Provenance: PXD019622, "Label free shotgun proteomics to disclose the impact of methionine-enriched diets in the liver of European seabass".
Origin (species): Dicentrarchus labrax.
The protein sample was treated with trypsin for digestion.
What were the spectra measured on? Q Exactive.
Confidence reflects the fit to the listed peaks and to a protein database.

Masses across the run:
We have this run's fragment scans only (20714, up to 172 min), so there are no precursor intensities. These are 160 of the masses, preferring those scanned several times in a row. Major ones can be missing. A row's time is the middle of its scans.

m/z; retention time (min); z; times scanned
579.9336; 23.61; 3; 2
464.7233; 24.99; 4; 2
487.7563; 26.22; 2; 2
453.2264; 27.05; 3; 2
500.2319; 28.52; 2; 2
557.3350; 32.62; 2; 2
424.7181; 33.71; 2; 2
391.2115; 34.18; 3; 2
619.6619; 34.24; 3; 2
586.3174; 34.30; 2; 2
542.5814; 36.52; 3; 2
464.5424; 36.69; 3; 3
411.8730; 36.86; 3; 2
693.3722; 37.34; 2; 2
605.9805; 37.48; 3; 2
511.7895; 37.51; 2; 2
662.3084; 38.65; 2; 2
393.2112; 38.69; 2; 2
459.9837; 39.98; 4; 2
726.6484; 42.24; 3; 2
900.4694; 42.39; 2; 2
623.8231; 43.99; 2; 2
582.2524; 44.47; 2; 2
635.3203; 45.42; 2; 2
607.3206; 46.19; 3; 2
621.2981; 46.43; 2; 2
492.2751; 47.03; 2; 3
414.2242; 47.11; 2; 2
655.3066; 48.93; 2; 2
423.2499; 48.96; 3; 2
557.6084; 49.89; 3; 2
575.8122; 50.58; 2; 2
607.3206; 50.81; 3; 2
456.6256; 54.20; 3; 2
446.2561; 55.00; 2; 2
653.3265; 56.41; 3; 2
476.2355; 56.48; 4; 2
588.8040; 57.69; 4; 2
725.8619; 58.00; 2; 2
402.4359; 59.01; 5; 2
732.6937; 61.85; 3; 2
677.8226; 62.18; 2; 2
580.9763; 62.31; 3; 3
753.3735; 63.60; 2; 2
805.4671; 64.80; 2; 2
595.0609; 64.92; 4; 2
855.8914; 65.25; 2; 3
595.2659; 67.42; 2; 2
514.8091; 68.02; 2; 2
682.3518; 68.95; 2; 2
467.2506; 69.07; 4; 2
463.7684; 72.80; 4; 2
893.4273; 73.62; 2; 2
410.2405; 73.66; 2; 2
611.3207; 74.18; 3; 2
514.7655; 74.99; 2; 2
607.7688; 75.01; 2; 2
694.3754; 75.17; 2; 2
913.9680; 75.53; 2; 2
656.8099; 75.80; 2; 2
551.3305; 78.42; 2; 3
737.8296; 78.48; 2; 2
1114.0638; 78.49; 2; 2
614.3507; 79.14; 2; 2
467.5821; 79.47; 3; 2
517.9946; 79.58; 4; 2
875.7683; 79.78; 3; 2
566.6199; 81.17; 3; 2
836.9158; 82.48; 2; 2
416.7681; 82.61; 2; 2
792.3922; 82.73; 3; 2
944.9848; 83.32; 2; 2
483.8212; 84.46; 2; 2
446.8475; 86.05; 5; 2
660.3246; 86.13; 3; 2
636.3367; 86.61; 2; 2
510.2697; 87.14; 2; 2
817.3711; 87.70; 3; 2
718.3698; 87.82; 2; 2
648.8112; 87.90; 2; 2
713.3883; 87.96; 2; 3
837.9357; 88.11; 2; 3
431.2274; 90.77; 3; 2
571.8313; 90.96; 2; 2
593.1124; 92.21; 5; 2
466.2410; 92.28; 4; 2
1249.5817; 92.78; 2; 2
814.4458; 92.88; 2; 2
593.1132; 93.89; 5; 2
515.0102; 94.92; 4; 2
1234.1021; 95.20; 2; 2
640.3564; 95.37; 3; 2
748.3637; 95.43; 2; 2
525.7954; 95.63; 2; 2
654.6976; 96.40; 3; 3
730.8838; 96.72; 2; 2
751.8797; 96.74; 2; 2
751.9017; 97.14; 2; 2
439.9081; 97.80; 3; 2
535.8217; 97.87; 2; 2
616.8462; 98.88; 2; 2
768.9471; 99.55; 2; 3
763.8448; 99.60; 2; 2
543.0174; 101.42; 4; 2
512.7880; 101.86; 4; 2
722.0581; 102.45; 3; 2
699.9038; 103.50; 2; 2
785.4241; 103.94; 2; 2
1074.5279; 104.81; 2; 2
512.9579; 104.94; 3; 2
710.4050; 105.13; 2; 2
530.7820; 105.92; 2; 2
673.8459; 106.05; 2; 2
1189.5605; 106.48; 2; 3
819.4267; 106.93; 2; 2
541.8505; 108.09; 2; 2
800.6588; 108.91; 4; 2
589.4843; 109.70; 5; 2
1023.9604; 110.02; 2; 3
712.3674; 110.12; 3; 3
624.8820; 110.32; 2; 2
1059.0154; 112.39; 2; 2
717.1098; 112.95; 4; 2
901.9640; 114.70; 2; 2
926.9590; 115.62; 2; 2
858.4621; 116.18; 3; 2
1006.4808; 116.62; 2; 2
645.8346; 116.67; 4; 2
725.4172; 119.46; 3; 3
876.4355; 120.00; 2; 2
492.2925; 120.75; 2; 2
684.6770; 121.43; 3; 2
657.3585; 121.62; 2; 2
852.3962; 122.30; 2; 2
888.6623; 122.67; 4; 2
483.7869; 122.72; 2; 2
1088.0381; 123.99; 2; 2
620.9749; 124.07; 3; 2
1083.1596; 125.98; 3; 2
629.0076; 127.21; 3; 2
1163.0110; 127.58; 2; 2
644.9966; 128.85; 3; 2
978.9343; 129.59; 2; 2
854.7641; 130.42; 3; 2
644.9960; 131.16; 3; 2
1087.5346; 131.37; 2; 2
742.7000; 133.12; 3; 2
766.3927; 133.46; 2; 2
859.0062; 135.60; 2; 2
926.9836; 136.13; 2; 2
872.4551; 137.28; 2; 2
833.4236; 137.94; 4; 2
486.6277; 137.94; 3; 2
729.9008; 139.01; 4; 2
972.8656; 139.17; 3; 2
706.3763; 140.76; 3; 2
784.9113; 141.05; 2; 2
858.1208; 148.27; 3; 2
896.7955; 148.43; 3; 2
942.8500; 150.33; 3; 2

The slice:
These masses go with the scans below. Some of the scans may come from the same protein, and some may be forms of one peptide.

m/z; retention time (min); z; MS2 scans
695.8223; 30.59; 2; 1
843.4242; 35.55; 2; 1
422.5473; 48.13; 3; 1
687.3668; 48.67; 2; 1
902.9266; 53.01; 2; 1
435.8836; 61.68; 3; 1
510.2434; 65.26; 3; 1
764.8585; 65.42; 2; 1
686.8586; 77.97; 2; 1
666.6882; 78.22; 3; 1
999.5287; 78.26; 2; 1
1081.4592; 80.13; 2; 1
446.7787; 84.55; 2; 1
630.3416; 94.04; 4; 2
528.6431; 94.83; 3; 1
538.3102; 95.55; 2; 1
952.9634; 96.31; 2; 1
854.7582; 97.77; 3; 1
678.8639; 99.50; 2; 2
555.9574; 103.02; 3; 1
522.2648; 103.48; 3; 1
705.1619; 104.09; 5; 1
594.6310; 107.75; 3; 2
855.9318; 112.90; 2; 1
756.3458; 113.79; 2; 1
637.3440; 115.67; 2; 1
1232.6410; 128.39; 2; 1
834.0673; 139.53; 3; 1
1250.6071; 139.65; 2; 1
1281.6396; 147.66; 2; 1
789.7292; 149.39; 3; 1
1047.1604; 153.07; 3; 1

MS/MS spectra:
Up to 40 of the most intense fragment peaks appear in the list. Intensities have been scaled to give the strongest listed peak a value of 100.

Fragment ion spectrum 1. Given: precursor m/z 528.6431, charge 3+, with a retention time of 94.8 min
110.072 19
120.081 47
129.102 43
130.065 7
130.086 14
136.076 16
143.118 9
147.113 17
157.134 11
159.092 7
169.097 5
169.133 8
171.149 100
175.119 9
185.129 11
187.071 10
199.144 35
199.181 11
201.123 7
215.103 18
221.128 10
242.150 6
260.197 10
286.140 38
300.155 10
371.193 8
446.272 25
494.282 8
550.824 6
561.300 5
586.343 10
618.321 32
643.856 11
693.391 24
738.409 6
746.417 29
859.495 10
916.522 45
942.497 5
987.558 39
Peak identities: 157.134 is int. AL-CO, 171.149 is a2, 175.119 is y1, 185.129 is int. AL, 187.071 is int. DA, 199.144 is b2, 215.103 is int. VD, 242.150 is int. LAG, 286.140 is int. VDA, 300.155 is int. DAL, 371.193 is int. DALA, 446.272 is y4, 494.282 is y10^2+, 550.824 is y11^2+, 561.300 is y5, 586.343 is y12^2+, 618.321 is y6, 643.856 is y13^2+, 693.391 is y14^2+, 746.417 is y7, 859.495 is y8, 916.522 is y9, 987.558 is y10
Interpretation: VVVDALAGLKGDLTGR
Confidence: high, 99%

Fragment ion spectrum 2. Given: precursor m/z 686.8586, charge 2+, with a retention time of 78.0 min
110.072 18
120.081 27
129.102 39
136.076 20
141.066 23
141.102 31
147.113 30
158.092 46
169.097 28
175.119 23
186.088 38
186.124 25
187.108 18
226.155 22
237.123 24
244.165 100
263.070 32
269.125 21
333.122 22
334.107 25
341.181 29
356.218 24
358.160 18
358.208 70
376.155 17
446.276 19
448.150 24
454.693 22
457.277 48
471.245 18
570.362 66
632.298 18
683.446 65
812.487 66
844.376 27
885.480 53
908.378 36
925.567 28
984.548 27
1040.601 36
Peak identities: 129.102 is y1-H2O, 147.113 is y1, 158.092 is a2, 186.088 is b2, 226.155 is y2-H2O, 244.165 is y2, 263.070 is int. M[Oxidation]D, 269.125 is b3-CH4SO, 333.122 is b3, 334.107 is int. AM[Oxidation]D, 341.181 is y3-NH3, 356.218 is int. LEI, 358.160 is int. DLE, 358.208 is y3, 376.155 is int. M[Oxidation]DL, 448.150 is b4, 457.277 is y4, 471.245 is int. DLEI, 570.362 is y5, 683.446 is y6, 812.487 is y7, 925.567 is y8, 1040.601 is y9
Interpretation: NAM[Oxidation]DLEIIVNPK
Confidence: high, 99%

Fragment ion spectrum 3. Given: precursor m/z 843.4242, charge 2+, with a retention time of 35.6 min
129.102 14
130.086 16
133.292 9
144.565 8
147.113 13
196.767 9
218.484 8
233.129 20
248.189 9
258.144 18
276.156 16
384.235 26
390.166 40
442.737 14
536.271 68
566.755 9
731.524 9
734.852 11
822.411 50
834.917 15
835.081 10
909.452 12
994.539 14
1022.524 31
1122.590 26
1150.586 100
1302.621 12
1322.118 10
Peak identities: 129.102 is y1-H2O, 130.086 is y1-NH3, 147.113 is y1, 258.144 is y2-H2O, 276.156 is y2, 384.235 is b3, 390.166 is int. PYE, 536.271 is y4, 822.411 is b7, 834.917 is p-NH3^2+, 1022.524 is b9, 1122.590 is a10, 1150.586 is b10, 1302.621 is y11
Interpretation: INRPPEDSIQPYEK
Confidence: fairly high, 90%

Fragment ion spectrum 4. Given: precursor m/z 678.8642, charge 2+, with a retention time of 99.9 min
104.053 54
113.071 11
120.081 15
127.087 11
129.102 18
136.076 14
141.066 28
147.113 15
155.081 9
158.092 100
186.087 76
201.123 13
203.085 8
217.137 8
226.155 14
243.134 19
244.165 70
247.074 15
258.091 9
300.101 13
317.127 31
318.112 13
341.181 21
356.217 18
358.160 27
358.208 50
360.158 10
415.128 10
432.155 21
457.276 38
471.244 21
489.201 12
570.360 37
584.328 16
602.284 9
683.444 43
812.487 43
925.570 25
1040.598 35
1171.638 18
Compared with scan 2, this peptide measures about 15.99 Da lighter. Shared peaks include scan 2's y2, y3, y4, y5, y6, y7, y8 and y9. Shifted by that mass: that scan's b3 to 317.127, b4 to 432.155.
Peak identities: 104.053 is immonium M, 129.102 is y1-H2O, 147.113 is y1, 158.092 is a2, 186.087 is b2, 203.085 is int. AM, 226.155 is y2-H2O, 243.134 is int. LE, 244.165 is y2, 247.074 is int. MD, 300.101 is b3-NH3, 317.127 is b3, 318.112 is int. AMD, 341.181 is y3-NH3, 356.217 is int. LEI, 358.160 is int. DLE, 358.208 is y3, 360.158 is int. MDL, 415.128 is b4-NH3, 432.155 is b4, 457.276 is y4, 471.244 is int. DLEI, 489.201 is int. MDLE, 570.360 is y5, 683.444 is y6, 812.487 is y7, 925.570 is y8, 1040.598 is y9, 1171.638 is y10
Interpretation: NAMDLEIIVNPK
Confidence: high, 99%

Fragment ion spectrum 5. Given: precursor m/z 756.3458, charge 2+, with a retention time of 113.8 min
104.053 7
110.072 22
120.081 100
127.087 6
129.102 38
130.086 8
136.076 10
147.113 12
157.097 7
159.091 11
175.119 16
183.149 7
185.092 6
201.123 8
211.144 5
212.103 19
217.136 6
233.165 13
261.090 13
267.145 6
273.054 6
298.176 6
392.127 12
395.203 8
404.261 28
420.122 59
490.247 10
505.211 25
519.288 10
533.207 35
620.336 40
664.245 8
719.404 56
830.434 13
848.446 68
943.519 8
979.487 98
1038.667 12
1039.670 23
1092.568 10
Peak identities: 104.053 is immonium M, 120.081 is immonium F, 175.119 is y1, 201.123 is int. VT, 261.090 is int. ME, 273.054 is b2, 392.127 is a3, 404.261 is y3, 420.122 is b3, 490.247 is y8^2+, 505.211 is a4, 519.288 is y4, 533.207 is b4, 620.336 is y5, 664.245 is b5, 719.404 is y6, 830.434 is y7-H2O, 848.446 is y7, 979.487 is y8, 1092.568 is y9
Interpretation: C[Pyro-carbamidomethyl]EFIMEVTDKTR
Confidence: medium, 75%

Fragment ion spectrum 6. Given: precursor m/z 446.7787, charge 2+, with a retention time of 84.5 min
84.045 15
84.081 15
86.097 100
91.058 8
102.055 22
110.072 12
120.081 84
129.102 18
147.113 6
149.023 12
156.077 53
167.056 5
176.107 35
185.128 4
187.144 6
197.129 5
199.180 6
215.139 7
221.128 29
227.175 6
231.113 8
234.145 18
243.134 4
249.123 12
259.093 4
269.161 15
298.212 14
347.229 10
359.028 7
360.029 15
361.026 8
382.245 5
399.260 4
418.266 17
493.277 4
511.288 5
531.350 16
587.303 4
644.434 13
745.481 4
Peak identities: 84.081 is immonium K-NH3, 86.097 is immonium L/I, 120.081 is immonium F, 129.102 is y1-H2O, 147.113 is y1, 185.128 is int. IA, 187.144 is int. TI-CO, 197.129 is int. TI-H2O, 199.180 is int. II-CO, 215.139 is int. TI, 221.128 is a2, 227.175 is int. II, 231.113 is b2-H2O, 234.145 is y2, 249.123 is b2, 298.212 is int. IIA, 347.229 is y3, 399.260 is int. TIIA, 418.266 is y4, 531.350 is y5, 644.434 is y6, 745.481 is y7
Interpretation: FTIIALSK
Confidence: high, 99%

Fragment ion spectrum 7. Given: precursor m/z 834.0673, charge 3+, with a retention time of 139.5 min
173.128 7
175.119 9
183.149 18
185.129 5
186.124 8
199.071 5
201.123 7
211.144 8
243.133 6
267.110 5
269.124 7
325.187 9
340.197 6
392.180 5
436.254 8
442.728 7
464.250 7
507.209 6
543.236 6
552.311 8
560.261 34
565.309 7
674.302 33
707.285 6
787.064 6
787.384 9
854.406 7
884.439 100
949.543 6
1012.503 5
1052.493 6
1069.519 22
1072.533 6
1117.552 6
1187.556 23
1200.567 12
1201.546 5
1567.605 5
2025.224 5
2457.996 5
Peak identities: 175.119 is y1, 183.149 is int. PI-CO, 185.129 is int. LA, 211.144 is int. PI, 269.124 is b3, 325.187 is int. PIN, 392.180 is int. DYL, 442.728 is y7^2+, 464.250 is b5-NH3, 507.209 is int. DYLD, 543.236 is y4-NH3, 552.311 is b6, 560.261 is y4, 674.302 is y5, 787.384 is y6, 884.439 is y7, 1012.503 is y8, 1052.493 is y9-NH3, 1069.519 is y9, 1072.533 is b10, 1187.556 is b11, 1200.567 is y10
Interpretation: GPNVLAEDYLDIMGQPINPQC[Carbamidomethyl]R
Confidence: high, 99%

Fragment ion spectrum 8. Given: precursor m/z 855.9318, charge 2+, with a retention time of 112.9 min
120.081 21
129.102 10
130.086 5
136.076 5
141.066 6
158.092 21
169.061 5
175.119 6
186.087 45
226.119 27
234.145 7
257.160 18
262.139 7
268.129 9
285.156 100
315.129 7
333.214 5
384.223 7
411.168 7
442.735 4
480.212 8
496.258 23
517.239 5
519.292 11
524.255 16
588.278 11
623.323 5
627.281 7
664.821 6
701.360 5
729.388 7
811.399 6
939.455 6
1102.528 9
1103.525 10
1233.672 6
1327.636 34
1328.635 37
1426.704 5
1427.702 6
Peak identities: 120.081 is immonium F, 129.102 is y1-H2O, 130.086 is y1-NH3, 136.076 is immonium Y, 158.092 is a2, 169.061 is b2-NH3, 186.087 is b2, 226.119 is int. PQ, 257.160 is a3, 262.139 is y2, 268.129 is b3-NH3, 285.156 is b3, 384.223 is b4, 480.212 is y4, 517.239 is int. PQYQ, 588.278 is int. PQYQA, 627.281 is y5, 701.360 is int. PQYQAL, 811.399 is y7, 939.455 is y8, 1102.528 is y9, 1103.525 is y9 isotope, 1327.636 is y11, 1328.635 is y11 isotope, 1426.704 is y12, 1427.702 is y12 isotope
Interpretation: NAVVPQYQALFSMDK
Confidence: high, 99%

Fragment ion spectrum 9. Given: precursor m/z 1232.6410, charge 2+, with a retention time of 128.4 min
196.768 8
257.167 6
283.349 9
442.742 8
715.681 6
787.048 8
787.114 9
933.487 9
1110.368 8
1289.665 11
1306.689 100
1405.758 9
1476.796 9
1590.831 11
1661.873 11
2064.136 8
Peak identities: 933.487 is y8, 1289.665 is y11-NH3, 1306.689 is y11, 1405.758 is y12, 1476.796 is y13, 1590.831 is y14, 1661.873 is y15
Interpretation: ALAAGFGTNANAVPYLNQNFAALR
Confidence: fairly high, 90%

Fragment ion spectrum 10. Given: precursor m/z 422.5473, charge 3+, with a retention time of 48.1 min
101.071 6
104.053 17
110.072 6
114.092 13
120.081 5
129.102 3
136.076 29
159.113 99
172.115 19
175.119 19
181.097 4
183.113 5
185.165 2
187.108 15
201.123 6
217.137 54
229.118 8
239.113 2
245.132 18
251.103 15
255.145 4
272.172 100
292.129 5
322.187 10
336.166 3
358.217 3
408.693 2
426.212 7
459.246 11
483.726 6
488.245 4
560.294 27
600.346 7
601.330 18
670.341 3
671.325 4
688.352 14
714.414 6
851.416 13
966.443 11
Peak identities: no assignments
Interpretation: unassigned

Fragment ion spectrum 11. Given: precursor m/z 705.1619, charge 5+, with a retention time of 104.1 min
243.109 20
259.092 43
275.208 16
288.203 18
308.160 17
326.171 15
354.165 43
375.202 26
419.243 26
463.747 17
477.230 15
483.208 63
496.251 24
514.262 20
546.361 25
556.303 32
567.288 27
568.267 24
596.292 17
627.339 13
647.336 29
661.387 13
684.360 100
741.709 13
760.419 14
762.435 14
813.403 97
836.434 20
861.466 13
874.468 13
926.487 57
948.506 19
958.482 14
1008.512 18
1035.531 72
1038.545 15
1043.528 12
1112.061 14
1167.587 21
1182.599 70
Peak identities: 243.109 is int. GNA, 275.208 is y2, 326.171 is b3-NH3, 496.251 is b5-H2O, 514.262 is b5, 546.361 is y5, 567.288 is b6-H2O, 568.267 is b6-NH3, 661.387 is y6, 741.709 is y20^3+, 762.435 is y7, 926.487 is y26^3+, 958.482 is y17^2+, 1008.512 is b20-H2O^2+, 1038.545 is y9, 1043.528 is y19^2+, 1112.061 is y20^2+, 1167.587 is y10
Interpretation: QTIGNAC[Carbamidomethyl]GTIGLIHAVANNQAHLEFETDSALKK
Confidence: fairly high, 90%

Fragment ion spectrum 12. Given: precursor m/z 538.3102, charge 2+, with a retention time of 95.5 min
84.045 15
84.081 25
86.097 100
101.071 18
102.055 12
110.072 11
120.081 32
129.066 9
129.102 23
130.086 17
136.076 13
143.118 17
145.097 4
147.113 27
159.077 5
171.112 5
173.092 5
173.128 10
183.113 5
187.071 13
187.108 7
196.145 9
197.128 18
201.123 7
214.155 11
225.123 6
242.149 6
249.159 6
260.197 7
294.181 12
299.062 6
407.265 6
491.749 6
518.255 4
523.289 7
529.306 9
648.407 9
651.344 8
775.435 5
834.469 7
Peak identities: 84.045 is immonium E-H2O, 84.081 is immonium K-NH3, 86.097 is immonium L/I, 101.071 is a1, 102.055 is immonium E, 120.081 is immonium F, 129.102 is y1-H2O, 130.086 is y1-NH3, 143.118 is int. LG-CO, 147.113 is y1, 159.077 is int. GE-CO, 171.112 is int. LG, 187.071 is int. GE, 214.155 is a2, 225.123 is b2-NH3, 242.149 is b2, 294.181 is y2, 407.265 is y3, 523.289 is b5-H2O, 529.306 is p-H2O^2+, 648.407 is y5, 651.344 is b6-H2O, 834.469 is y7
Interpretation: QLGELQLFK
Confidence: high, 99%

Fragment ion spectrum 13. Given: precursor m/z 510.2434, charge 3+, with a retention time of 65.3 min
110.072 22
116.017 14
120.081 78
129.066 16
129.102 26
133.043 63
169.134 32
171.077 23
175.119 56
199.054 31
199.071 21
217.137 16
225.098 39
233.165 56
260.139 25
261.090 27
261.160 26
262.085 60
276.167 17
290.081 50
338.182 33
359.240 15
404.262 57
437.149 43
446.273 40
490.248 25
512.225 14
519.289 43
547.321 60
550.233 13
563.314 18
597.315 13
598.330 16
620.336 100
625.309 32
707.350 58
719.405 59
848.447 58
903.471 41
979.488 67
Peak identities: 120.081 is immonium F, 133.043 is a1, 175.119 is y1, 233.165 is int. FI-CO, 261.090 is int. ME, 261.160 is int. FI, 262.085 is a2, 276.167 is y2, 290.081 is b2, 404.262 is y3, 437.149 is b3, 490.248 is y8^2+, 519.289 is y4, 550.233 is b4, 620.336 is y5, 719.405 is y6, 848.447 is y7, 979.488 is y8
Interpretation: C[Carbamidomethyl]EFIMEVTDKTR
Confidence: high, 99%
Likely co-fragmented peptide: TWSHLPVC[Carbamidomethyl]TSALR, 3+, precursor 509.93. Ions: 359.240 is y3, 446.273 is y4, 512.225 is b4, 547.321 is y5, 625.309 is b5, 707.350 is y6, 903.471 is y8

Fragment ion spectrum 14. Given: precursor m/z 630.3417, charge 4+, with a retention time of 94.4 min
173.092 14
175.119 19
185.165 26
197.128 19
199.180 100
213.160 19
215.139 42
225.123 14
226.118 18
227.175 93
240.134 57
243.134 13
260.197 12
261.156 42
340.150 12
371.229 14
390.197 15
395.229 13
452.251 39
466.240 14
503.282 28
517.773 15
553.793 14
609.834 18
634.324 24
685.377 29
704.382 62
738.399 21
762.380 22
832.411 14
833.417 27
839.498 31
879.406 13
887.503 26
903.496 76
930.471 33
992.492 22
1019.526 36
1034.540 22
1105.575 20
Peak identities: 226.118 is int. PAG, 240.134 is b3-H2O, 261.156 is y2, 371.229 is b4, 390.197 is y3, 503.282 is y4, 634.324 is y5, 738.399 is b14^2+, 762.380 is y7, 833.417 is y8, 930.471 is y9
Interpretation: GTVIIIANHGDRIDIPAGAMLENK
Confidence: fairly high, 90%

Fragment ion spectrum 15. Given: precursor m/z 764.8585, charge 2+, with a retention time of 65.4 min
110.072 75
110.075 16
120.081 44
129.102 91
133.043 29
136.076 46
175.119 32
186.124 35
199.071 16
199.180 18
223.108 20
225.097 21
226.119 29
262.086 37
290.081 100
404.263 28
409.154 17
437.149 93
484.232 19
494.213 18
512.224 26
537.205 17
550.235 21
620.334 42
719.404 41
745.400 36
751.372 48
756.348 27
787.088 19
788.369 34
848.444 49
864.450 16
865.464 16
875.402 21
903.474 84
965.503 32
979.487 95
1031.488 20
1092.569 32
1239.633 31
The same neutral mass as scan 13, in a different charge state and at about the same time. Shared peaks include scan 13's b3, b4, y1, y3, y5, y6, y7 and y8.
Peak identities: 120.081 is immonium F, 133.043 is a1, 175.119 is y1, 262.086 is a2, 290.081 is b2, 404.263 is y3, 409.154 is a3, 437.149 is b3, 550.235 is b4, 620.334 is y5, 719.404 is y6, 756.348 is p-NH3^2+, 848.444 is y7, 979.487 is y8, 1092.569 is y9, 1239.633 is y10
Interpretation: C[Carbamidomethyl]EFIMEVTDKTR
Confidence: high, 99%

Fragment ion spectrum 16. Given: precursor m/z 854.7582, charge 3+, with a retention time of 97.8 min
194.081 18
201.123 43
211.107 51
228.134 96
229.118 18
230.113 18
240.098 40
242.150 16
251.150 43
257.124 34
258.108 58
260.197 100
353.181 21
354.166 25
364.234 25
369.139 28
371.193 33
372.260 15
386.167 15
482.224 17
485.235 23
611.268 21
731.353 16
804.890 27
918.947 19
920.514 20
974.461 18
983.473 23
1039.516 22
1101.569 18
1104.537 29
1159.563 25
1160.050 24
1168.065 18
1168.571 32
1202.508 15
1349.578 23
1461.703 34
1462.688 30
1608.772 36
Peak identities: 201.123 is int. EV-CO, 211.107 is b2-NH3, 228.134 is b2, 229.118 is int. EV, 230.113 is int. QE-CO, 240.098 is int. QE-H2O, 242.150 is int. LQ, 257.124 is int. QQ, 258.108 is int. QE, 260.197 is y2, 353.181 is int. QEL-H2O, 371.193 is int. QEL, 386.167 is int. QQE, 485.235 is b4, 731.353 is y13^2+, 804.890 is y14^2+, 918.947 is y16^2+, 974.461 is y17-NH3^2+, 1039.516 is y18^2+, 1101.569 is b9, 1159.563 is y20-NH3^2+, 1168.065 is y20^2+, 1168.571 is y20^2+ isotope, 1461.703 is b13, 1608.772 is y14
Interpretation: VQQELQEVFGTSDRPVNMEDLK
Confidence: fairly high, 90%

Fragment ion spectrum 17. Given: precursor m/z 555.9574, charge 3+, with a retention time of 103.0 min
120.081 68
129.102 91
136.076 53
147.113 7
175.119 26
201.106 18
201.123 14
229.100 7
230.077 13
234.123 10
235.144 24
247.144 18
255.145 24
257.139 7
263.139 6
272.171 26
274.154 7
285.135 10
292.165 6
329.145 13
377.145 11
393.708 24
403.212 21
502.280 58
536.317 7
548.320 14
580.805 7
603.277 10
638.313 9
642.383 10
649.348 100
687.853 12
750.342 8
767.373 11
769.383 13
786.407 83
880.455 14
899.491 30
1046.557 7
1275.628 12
Peak identities: 120.081 is immonium F, 136.076 is immonium Y, 175.119 is y1, 201.106 is int. MP-CO, 229.100 is int. MP, 230.077 is int. DN, 235.144 is int. YV-CO, 247.144 is int. FV, 255.145 is y2-NH3, 257.139 is int. HF-CO, 263.139 is int. YV, 272.171 is y2, 274.154 is b2-H2O, 285.135 is int. HF, 292.165 is b2, 329.145 is int. VDN, 377.145 is int. DNF, 393.708 is y6^2+, 403.212 is y3, 502.280 is y4, 580.805 is y9^2+, 603.277 is b5-NH3, 638.313 is y10^2+, 649.348 is y5, 687.853 is y11^2+, 750.342 is b6-NH3, 767.373 is b6, 769.383 is y12^2+, 786.407 is y6, 880.455 is b7, 899.491 is y7, 1046.557 is y8, 1275.628 is y10
Interpretation: KYVDNFLHFVMPR
Confidence: high, 99%

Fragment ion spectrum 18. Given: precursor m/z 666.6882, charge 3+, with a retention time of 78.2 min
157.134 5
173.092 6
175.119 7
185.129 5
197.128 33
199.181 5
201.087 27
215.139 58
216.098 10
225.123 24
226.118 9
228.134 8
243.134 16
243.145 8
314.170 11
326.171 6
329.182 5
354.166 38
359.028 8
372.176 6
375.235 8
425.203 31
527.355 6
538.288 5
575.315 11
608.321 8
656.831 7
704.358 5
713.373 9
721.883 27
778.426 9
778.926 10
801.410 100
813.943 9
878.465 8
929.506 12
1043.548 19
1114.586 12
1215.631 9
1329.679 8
Peak identities: 157.134 is int. AL-CO, 173.092 is int. TA, 175.119 is y1, 185.129 is int. AL, 201.087 is int. EA, 215.139 is a2, 216.098 is int. NT, 225.123 is b2-H2O, 228.134 is int. LN, 243.134 is b2, 243.145 is int. NK, 314.170 is int. LEA, 329.182 is int. LNT, 354.166 is b3-H2O, 372.176 is b3, 375.235 is y3, 425.203 is b4-H2O, 538.288 is b5-H2O, 575.315 is y5, 608.321 is y11^2+, 656.831 is y12-NH3^2+, 704.358 is y6, 713.373 is y13-NH3^2+, 721.883 is y13^2+, 778.426 is y14^2+, 778.926 is y14^2+ isotope, 801.410 is y7, 813.943 is y15^2+, 878.465 is y16^2+, 929.506 is y8, 1043.548 is y9, 1114.586 is y10, 1215.631 is y11, 1329.679 is y12
Interpretation: ELEALLNTANKPEAEISR
Confidence: high, 99%

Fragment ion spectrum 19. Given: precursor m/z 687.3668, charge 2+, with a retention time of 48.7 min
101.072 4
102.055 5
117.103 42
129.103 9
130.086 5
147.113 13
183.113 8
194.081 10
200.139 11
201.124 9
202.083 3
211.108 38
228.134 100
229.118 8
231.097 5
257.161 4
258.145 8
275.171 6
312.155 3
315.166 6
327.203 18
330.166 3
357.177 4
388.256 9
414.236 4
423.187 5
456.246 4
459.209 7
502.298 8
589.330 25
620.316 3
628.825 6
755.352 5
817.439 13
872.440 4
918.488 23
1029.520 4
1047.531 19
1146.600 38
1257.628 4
Peak identities: 101.072 is immonium Q, 102.055 is immonium E, 129.103 is y1-H2O, 130.086 is y1-NH3, 147.113 is y1, 200.139 is a2, 201.124 is int. VE-CO, 202.083 is int. SN, 211.108 is b2-NH3, 228.134 is b2, 229.118 is int. VE, 231.097 is int. ET, 257.161 is y2-H2O, 258.145 is y2-NH3, 275.171 is y2, 312.155 is int. VET-H2O, 315.166 is int. SNL, 327.203 is b3, 330.166 is int. VET, 357.177 is int. QVE, 388.256 is y3, 414.236 is int. VSNL, 456.246 is b4, 459.209 is int. VETE, 502.298 is y4, 589.330 is y5, 628.825 is y11-H2O^2+, 817.439 is y7, 872.440 is b8, 918.488 is y8, 1029.520 is y9-H2O, 1047.531 is y9, 1146.600 is y10, 1257.628 is y11-NH3
Interpretation: VQVETEVSNLQK
Confidence: high, 99%

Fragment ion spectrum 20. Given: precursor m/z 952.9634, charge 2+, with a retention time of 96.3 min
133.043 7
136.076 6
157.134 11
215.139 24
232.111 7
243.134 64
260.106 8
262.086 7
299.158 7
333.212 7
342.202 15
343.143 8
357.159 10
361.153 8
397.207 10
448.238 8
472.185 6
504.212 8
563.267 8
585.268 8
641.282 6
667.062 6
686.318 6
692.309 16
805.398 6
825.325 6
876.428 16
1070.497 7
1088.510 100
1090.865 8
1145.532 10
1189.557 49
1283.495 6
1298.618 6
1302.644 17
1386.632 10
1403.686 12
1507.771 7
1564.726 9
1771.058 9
Peak identities: 133.043 is immonium C(cam), 215.139 is a2, 232.111 is int. VC[Carbamidomethyl]-CO, 243.134 is b2, 260.106 is int. VC[Carbamidomethyl], 262.086 is int. C[Carbamidomethyl]T, 333.212 is y3, 342.202 is b3, 343.143 is int. VC[Carbamidomethyl]T-H2O, 361.153 is int. VC[Carbamidomethyl]T, 397.207 is int. PDAI, 448.238 is y4, 563.267 is y5, 585.268 is b5-H2O, 692.309 is y6, 805.398 is y7, 876.428 is y8, 1070.497 is y10-H2O, 1088.510 is y10, 1189.557 is y11, 1302.644 is y12, 1403.686 is y13
Interpretation: IEVC[Carbamidomethyl]TLTPDAIEDDSVK
Confidence: high, 99%

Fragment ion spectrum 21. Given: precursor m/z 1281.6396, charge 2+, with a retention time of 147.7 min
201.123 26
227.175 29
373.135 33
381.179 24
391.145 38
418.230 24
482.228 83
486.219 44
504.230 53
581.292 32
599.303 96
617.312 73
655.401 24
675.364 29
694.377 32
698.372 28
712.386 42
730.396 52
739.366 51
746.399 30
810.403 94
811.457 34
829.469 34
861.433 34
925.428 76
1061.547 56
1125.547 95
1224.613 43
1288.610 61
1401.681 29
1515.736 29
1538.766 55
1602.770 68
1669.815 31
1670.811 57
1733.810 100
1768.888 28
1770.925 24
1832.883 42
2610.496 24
Peak identities: 201.123 is int. SL, 227.175 is int. LL, 373.135 is b4-H2O, 381.179 is y3, 391.145 is b4, 418.230 is y4-CH4SO, 482.228 is y4, 486.219 is b5-H2O, 504.230 is b5, 599.303 is b6-H2O, 617.312 is b6, 675.364 is y7-CH4SO, 712.386 is b7-H2O, 730.396 is b7, 739.366 is y7, 810.403 is y8, 811.457 is b8-H2O, 829.469 is b8, 861.433 is y9-CH4SO, 925.428 is y9, 1061.547 is y11-CH4SO, 1125.547 is y11, 1224.613 is y12-CH4SO, 1288.610 is y12, 1515.736 is y14, 1538.766 is y15-CH4SO, 1602.770 is y15, 1669.815 is y16-CH4SO, 1670.811 is y16-CH4SO isotope, 1733.810 is y16, 1768.888 is y17-CH4SO, 1832.883 is y17
Interpretation: TSSDLLLVMSNLYSLDAGSLTM[Oxidation]SK
Confidence: high, 99%

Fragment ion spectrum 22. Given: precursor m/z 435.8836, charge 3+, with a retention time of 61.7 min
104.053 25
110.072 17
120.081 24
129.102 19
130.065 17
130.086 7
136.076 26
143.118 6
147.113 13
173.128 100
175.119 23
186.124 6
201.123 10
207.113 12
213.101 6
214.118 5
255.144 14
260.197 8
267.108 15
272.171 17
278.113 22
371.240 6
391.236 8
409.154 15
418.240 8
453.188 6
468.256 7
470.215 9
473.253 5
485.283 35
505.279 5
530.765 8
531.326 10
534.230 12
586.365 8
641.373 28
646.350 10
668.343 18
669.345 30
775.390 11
Peak identities: 104.053 is immonium M, 120.081 is immonium F, 175.119 is y1, 186.124 is y3^2+, 207.113 is a2, 255.144 is y2-NH3, 272.171 is y2, 371.240 is y3, 468.256 is y4-NH3, 485.283 is y4, 534.230 is b5, 641.373 is y6
Interpretation: SFNNAMGVNVPR
Confidence: high, 99%

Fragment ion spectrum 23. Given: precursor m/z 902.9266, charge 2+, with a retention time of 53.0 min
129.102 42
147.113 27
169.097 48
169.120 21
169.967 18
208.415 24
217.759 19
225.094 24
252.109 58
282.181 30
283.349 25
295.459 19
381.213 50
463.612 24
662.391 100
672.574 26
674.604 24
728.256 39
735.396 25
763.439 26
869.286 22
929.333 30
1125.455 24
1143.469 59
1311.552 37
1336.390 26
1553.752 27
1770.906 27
Peak identities: 129.102 is y1-H2O, 147.113 is y1, 169.097 is int. PA, 252.109 is b2, 282.181 is int. PAI, 381.213 is y3, 662.391 is y6, 728.256 is b6, 763.439 is y7, 929.333 is b8, 1125.455 is b10-H2O, 1143.469 is b10, 1311.552 is b12, 1553.752 is y14
Interpretation: HNNC[Carbamidomethyl]MASNLTPAIYAK
Confidence: high, 99%

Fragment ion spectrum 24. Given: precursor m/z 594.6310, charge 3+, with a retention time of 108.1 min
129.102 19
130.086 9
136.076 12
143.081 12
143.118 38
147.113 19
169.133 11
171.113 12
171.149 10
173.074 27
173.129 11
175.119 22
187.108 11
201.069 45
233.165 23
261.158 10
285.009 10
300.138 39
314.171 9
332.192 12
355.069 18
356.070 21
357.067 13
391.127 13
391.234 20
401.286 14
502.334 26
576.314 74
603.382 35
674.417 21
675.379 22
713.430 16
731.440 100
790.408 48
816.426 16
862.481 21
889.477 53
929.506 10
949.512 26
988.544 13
Peak identities: no assignments
Interpretation: no reliable match

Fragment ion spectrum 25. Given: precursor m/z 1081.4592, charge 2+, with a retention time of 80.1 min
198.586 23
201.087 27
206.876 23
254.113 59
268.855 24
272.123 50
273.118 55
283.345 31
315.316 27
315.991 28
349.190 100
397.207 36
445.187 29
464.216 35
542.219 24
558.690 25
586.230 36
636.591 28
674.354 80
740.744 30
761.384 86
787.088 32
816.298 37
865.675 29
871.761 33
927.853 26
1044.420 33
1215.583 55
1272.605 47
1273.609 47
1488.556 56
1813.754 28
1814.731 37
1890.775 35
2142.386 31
Peak identities: 349.190 is y3, 1813.754 is b16
Interpretation: YRPC[Carbamidomethyl]HSRSSSSSSSC[Carbamidomethyl]SSSR
Confidence: low, 60%

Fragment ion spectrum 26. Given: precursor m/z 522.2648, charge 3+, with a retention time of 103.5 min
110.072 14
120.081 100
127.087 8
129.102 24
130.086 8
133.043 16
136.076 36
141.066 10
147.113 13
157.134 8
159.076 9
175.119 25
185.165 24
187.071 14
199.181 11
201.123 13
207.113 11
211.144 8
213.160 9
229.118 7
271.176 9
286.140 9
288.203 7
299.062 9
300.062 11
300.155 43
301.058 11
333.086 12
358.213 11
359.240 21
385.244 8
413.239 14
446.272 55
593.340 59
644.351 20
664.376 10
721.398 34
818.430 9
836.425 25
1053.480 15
Peak identities: 120.081 is immonium F, 133.043 is immonium C(cam), 159.076 is a2, 175.119 is y1, 185.165 is int. IV-CO, 187.071 is b2, 201.123 is int. DL-CO, 213.160 is int. IV, 229.118 is int. DL, 271.176 is y2-NH3, 288.203 is y2, 300.155 is b3, 333.086 is int. GC[Carbamidomethyl]D, 359.240 is y3, 385.244 is a4, 413.239 is b4, 446.272 is y4, 593.340 is y5, 664.376 is y6, 721.398 is y7, 836.425 is y8, 1053.480 is y10
Interpretation: ADLIVGC[Carbamidomethyl]DGAFSAIR
Confidence: high, 99%

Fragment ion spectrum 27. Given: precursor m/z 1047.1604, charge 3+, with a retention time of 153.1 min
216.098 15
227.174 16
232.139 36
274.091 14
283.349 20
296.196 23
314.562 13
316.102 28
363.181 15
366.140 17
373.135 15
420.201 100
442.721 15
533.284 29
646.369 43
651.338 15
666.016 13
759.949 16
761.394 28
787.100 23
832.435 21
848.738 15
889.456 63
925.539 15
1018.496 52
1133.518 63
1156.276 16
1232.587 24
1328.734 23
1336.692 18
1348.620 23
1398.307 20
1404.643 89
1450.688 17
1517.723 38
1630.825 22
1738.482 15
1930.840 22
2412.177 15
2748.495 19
Peak identities: 216.098 is b2, 227.174 is int. LI, 232.139 is y2, 363.181 is y3, 373.135 is int. DEGA, 420.201 is y4, 533.284 is y5, 646.369 is y6, 761.394 is y7, 832.435 is y8, 889.456 is y9, 1018.496 is y10, 1133.518 is y11, 1232.587 is y12, 1404.643 is y14, 1517.723 is y15, 1630.825 is y16
Interpretation: NTDSLFEELSSAGTGLIGDVDEGADLLGMGR
Confidence: high, 99%

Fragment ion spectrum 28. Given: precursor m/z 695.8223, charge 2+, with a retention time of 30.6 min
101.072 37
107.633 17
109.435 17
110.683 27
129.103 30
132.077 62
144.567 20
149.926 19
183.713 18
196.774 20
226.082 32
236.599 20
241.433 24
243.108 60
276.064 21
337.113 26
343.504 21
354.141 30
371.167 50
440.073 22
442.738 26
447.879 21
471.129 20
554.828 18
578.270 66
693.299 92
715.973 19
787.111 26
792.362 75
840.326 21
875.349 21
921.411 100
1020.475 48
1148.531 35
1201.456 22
Peak identities: 101.072 is immonium Q, 226.082 is b2-NH3, 243.108 is b2, 276.064 is int. DC[Carbamidomethyl], 354.141 is b3-NH3, 371.167 is b3, 578.270 is y5, 693.299 is y6, 792.362 is y7, 921.411 is y8, 1020.475 is y9, 1148.531 is y10
Interpretation: NQQVEVDC[Carbamidomethyl]SVGR
Confidence: high, 99%

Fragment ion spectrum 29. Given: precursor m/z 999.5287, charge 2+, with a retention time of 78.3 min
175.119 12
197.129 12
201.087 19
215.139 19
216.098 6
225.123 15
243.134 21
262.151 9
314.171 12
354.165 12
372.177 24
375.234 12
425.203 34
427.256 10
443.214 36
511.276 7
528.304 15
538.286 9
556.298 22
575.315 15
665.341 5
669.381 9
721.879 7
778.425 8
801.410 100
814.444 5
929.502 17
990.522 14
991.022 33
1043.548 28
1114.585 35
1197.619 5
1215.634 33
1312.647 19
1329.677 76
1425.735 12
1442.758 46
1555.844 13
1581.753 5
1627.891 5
Same neutral mass as scan 18, in a different charge state and at about the same time. The peaks in common include that scan's y7, y8, y9, y10, y11, y12, y13^2+ and y14^2+.
Peak identities: 175.119 is y1, 201.087 is int. EA, 215.139 is a2, 216.098 is int. NT, 225.123 is b2-H2O, 243.134 is b2, 262.151 is y2, 314.171 is int. LEA, 354.165 is b3-H2O, 372.177 is b3, 375.234 is y3, 425.203 is b4-H2O, 427.256 is int. LEAL, 443.214 is b4, 528.304 is a5, 538.286 is b5-H2O, 556.298 is b5, 575.315 is y5, 665.341 is y12^2+, 669.381 is b6, 721.879 is y13^2+, 778.425 is y14^2+, 801.410 is y7, 929.502 is y8, 990.522 is p-H2O^2+, 991.022 is p-NH3^2+, 1043.548 is y9, 1114.585 is y10, 1197.619 is y11-H2O, 1215.634 is y11, 1312.647 is y12-NH3, 1329.677 is y12, 1425.735 is y13-NH3, 1442.758 is y13, 1555.844 is y14
Interpretation: ELEALLNTANKPEAEISR
Confidence: high, 99%

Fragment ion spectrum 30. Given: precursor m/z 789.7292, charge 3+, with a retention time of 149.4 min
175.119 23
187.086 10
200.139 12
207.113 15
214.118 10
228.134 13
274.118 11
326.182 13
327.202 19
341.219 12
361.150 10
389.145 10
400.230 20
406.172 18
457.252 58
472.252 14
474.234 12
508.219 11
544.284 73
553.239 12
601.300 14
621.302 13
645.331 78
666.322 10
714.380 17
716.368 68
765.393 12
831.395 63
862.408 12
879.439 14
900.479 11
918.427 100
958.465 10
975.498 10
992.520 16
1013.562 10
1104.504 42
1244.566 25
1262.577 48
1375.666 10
Peak identities: 175.119 is y1, 200.139 is int. NL-CO, 207.113 is a2, 214.118 is int. VN, 228.134 is int. NL, 274.118 is b3-H2O, 326.182 is y3-NH3, 327.202 is int. LVN, 341.219 is int. NLL, 389.145 is b4-NH3, 400.230 is y4, 406.172 is b4, 457.252 is y5, 544.284 is y6, 553.239 is b5, 645.331 is y7, 666.322 is b6, 716.368 is y8, 765.393 is b7, 831.395 is y9, 862.408 is b8-NH3, 879.439 is b8, 918.427 is y10, 975.498 is b9-NH3, 992.520 is b9, 1104.504 is y11, 1244.566 is y13-H2O, 1262.577 is y13, 1375.666 is y14
Interpretation: FSGNFLVNLLGTWSDATSGGPAR
Confidence: high, 99%

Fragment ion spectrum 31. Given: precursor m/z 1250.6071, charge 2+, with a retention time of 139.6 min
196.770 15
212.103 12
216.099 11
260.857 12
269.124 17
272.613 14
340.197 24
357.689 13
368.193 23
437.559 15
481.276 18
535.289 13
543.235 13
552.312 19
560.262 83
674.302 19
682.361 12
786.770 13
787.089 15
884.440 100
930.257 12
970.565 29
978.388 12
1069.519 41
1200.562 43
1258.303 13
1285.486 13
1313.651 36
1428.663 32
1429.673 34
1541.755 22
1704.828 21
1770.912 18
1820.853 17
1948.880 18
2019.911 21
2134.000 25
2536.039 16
Same neutral mass as scan 7, at another charge and at about the same time. Shared peaks include that scan's b3, b6, y4, y5, y7, y9 and y10.
Peak identities: 212.103 is int. PN, 269.124 is b3, 340.197 is a4, 368.193 is b4, 481.276 is b5, 535.289 is b6-NH3, 543.235 is y4-NH3, 552.312 is b6, 560.262 is y4, 674.302 is y5, 884.440 is y7, 1069.519 is y9, 1200.562 is y10, 1313.651 is y11, 1428.663 is y12, 1429.673 is y12 isotope, 1541.755 is y13, 1704.828 is y14, 1948.880 is y16, 2019.911 is y17
Interpretation: GPNVLAEDYLDIMGQPINPQC[Carbamidomethyl]R
Confidence: high, 99%

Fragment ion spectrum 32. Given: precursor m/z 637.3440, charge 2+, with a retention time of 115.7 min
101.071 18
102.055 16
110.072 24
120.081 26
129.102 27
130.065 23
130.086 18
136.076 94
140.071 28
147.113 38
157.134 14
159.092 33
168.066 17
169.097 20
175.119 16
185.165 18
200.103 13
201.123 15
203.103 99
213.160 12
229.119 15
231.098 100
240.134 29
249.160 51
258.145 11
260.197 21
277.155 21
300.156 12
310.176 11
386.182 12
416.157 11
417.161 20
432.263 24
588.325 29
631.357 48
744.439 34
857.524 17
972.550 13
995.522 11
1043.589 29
Peak identities: 101.071 is immonium Q, 102.055 is immonium E, 129.102 is y1-H2O, 130.086 is y1-NH3, 147.113 is y1, 159.092 is immonium W, 200.103 is int. AQ, 201.123 is int. DL-CO, 203.103 is a2, 229.119 is int. DL, 231.098 is b2, 300.156 is int. ADL, 386.182 is int. AQW, 417.161 is b4, 432.263 is y3, 631.357 is y5, 744.439 is y6, 857.524 is y7, 972.550 is y8, 1043.589 is y9
Interpretation: TEADLIAQWVK
Confidence: high, 99%

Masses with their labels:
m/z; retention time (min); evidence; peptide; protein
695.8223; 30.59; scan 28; NQQVEVDC[Carbamidomethyl]SVGR; PCI domain-containing protein (A0A8C4E1K0)
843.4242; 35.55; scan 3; INRPPEDSIQPYEK; UTP--glucose-1-phosphate uridylyltransferase (A0A8P4GLJ1)
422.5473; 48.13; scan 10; no label; -
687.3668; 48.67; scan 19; VQVETEVSNLQK; PCI domain-containing protein (A0A8C4E1K0)
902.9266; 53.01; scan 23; HNNC[Carbamidomethyl]MASNLTPAIYAK; ckmt1
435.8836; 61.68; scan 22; SFNNAMGVNVPR; UTP--glucose-1-phosphate uridylyltransferase (A0A8P4GLJ1)
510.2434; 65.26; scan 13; C[Carbamidomethyl]EFIMEVTDKTR; UTP--glucose-1-phosphate uridylyltransferase (A0A8P4GLJ1)
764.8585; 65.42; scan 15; C[Carbamidomethyl]EFIMEVTDKTR; UTP--glucose-1-phosphate uridylyltransferase (A0A8P4GLJ1)
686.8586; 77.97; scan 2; NAM[Oxidation]DLEIIVNPK; UTP--glucose-1-phosphate uridylyltransferase (A0A8P4GLJ1)
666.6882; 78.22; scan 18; ELEALLNTANKPEAEISR; UTP--glucose-1-phosphate uridylyltransferase (A0A8P4GLJ1)
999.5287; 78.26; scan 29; ELEALLNTANKPEAEISR; UTP--glucose-1-phosphate uridylyltransferase (A0A8P4GLJ1)
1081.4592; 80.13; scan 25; YRPC[Carbamidomethyl]HSRSSSSSSSC[Carbamidomethyl]SSSR (uncertain); pprc1, if the peptide is right
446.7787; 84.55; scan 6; FTIIALSK; uchl3
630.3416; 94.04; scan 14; GTVIIIANHGDRIDIPAGAMLENK; UTP--glucose-1-phosphate uridylyltransferase (A0A8P4GLJ1)
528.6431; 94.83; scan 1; VVVDALAGLKGDLTGR; ckmt1
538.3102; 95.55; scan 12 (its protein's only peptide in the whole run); QLGELQLFK; pus7 (rests on one peptide)
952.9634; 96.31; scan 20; IEVC[Carbamidomethyl]TLTPDAIEDDSVK; capn2b
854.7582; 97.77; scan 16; VQQELQEVFGTSDRPVNMEDLK; Cytochrome P450 4V2 (A0A8C4INV9)
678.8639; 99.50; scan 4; NAMDLEIIVNPK; UTP--glucose-1-phosphate uridylyltransferase (A0A8P4GLJ1)
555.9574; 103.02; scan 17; KYVDNFLHFVMPR; KMO
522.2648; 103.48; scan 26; ADLIVGC[Carbamidomethyl]DGAFSAIR; KMO
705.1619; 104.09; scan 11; QTIGNAC[Carbamidomethyl]GTIGLIHAVANNQAHLEFETDSALKK; uchl3
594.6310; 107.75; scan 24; no label; -
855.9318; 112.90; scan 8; NAVVPQYQALFSMDK; clpxb
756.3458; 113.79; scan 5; C[Pyro-carbamidomethyl]EFIMEVTDKTR (uncertain); UTP--glucose-1-phosphate uridylyltransferase (A0A8P4GLJ1), if the peptide is right
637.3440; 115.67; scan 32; TEADLIAQWVK; dpp7
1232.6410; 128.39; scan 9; ALAAGFGTNANAVPYLNQNFAALR; capn2b
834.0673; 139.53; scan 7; GPNVLAEDYLDIMGQPINPQC[Carbamidomethyl]R; atp6v1ba
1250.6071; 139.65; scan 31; GPNVLAEDYLDIMGQPINPQC[Carbamidomethyl]R; atp6v1ba
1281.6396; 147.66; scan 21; TSSDLLLVMSNLYSLDAGSLTM[Oxidation]SK; UTP--glucose-1-phosphate uridylyltransferase (A0A8P4GLJ1)
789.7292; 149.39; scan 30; FSGNFLVNLLGTWSDATSGGPAR; SEC61AL1
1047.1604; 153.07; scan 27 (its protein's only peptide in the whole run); NTDSLFEELSSAGTGLIGDVDEGADLLGMGR; spag9a (rests on one peptide)

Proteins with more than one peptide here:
- Scans 1 and 23: 2 peptides of Creatine kinase U-type, mitochondrial (ckmt1, A0A8C4DUQ3). These scans cover residues 92-107 and 223-238 of its 449 residues.
- Scans 2, 3, 4, 13, 14, 15, 18, 21, 22 and 29: 7 peptides of UTP--glucose-1-phosphate uridylyltransferase (LOC127355046, A0A8P4GLJ1). These scans cover residues 31-48, 74-87, 272-283, 342-353, 374-385, 393-416 and 470-493 of its 504 residues. Scan 5 may belong here too.
- Scans 6 and 11: 2 peptides of Ubiquitin carboxyl-terminal hydrolase (uchl3, A0A8C4DZA0). These scans cover residues 89-121 and 222-229 of its 232 residues.
- Scans 9 and 20: 2 peptides of Calpain 2, (m/II) large subunit b (capn2b, A0A8P4K4G3). These scans cover residues 13-36 and 335-351 of its 724 residues.
- Scans 17 and 26: 2 peptides of Kynurenine 3-monooxygenase (KMO, A0A8C4GT33). These scans cover residues 168-182 and 401-413 of its 489 residues.
- Scans 19 and 28: 2 peptides of PCI domain-containing protein (A0A8C4E1K0). These scans cover residues 136-147 and 186-197 of its 248 residues.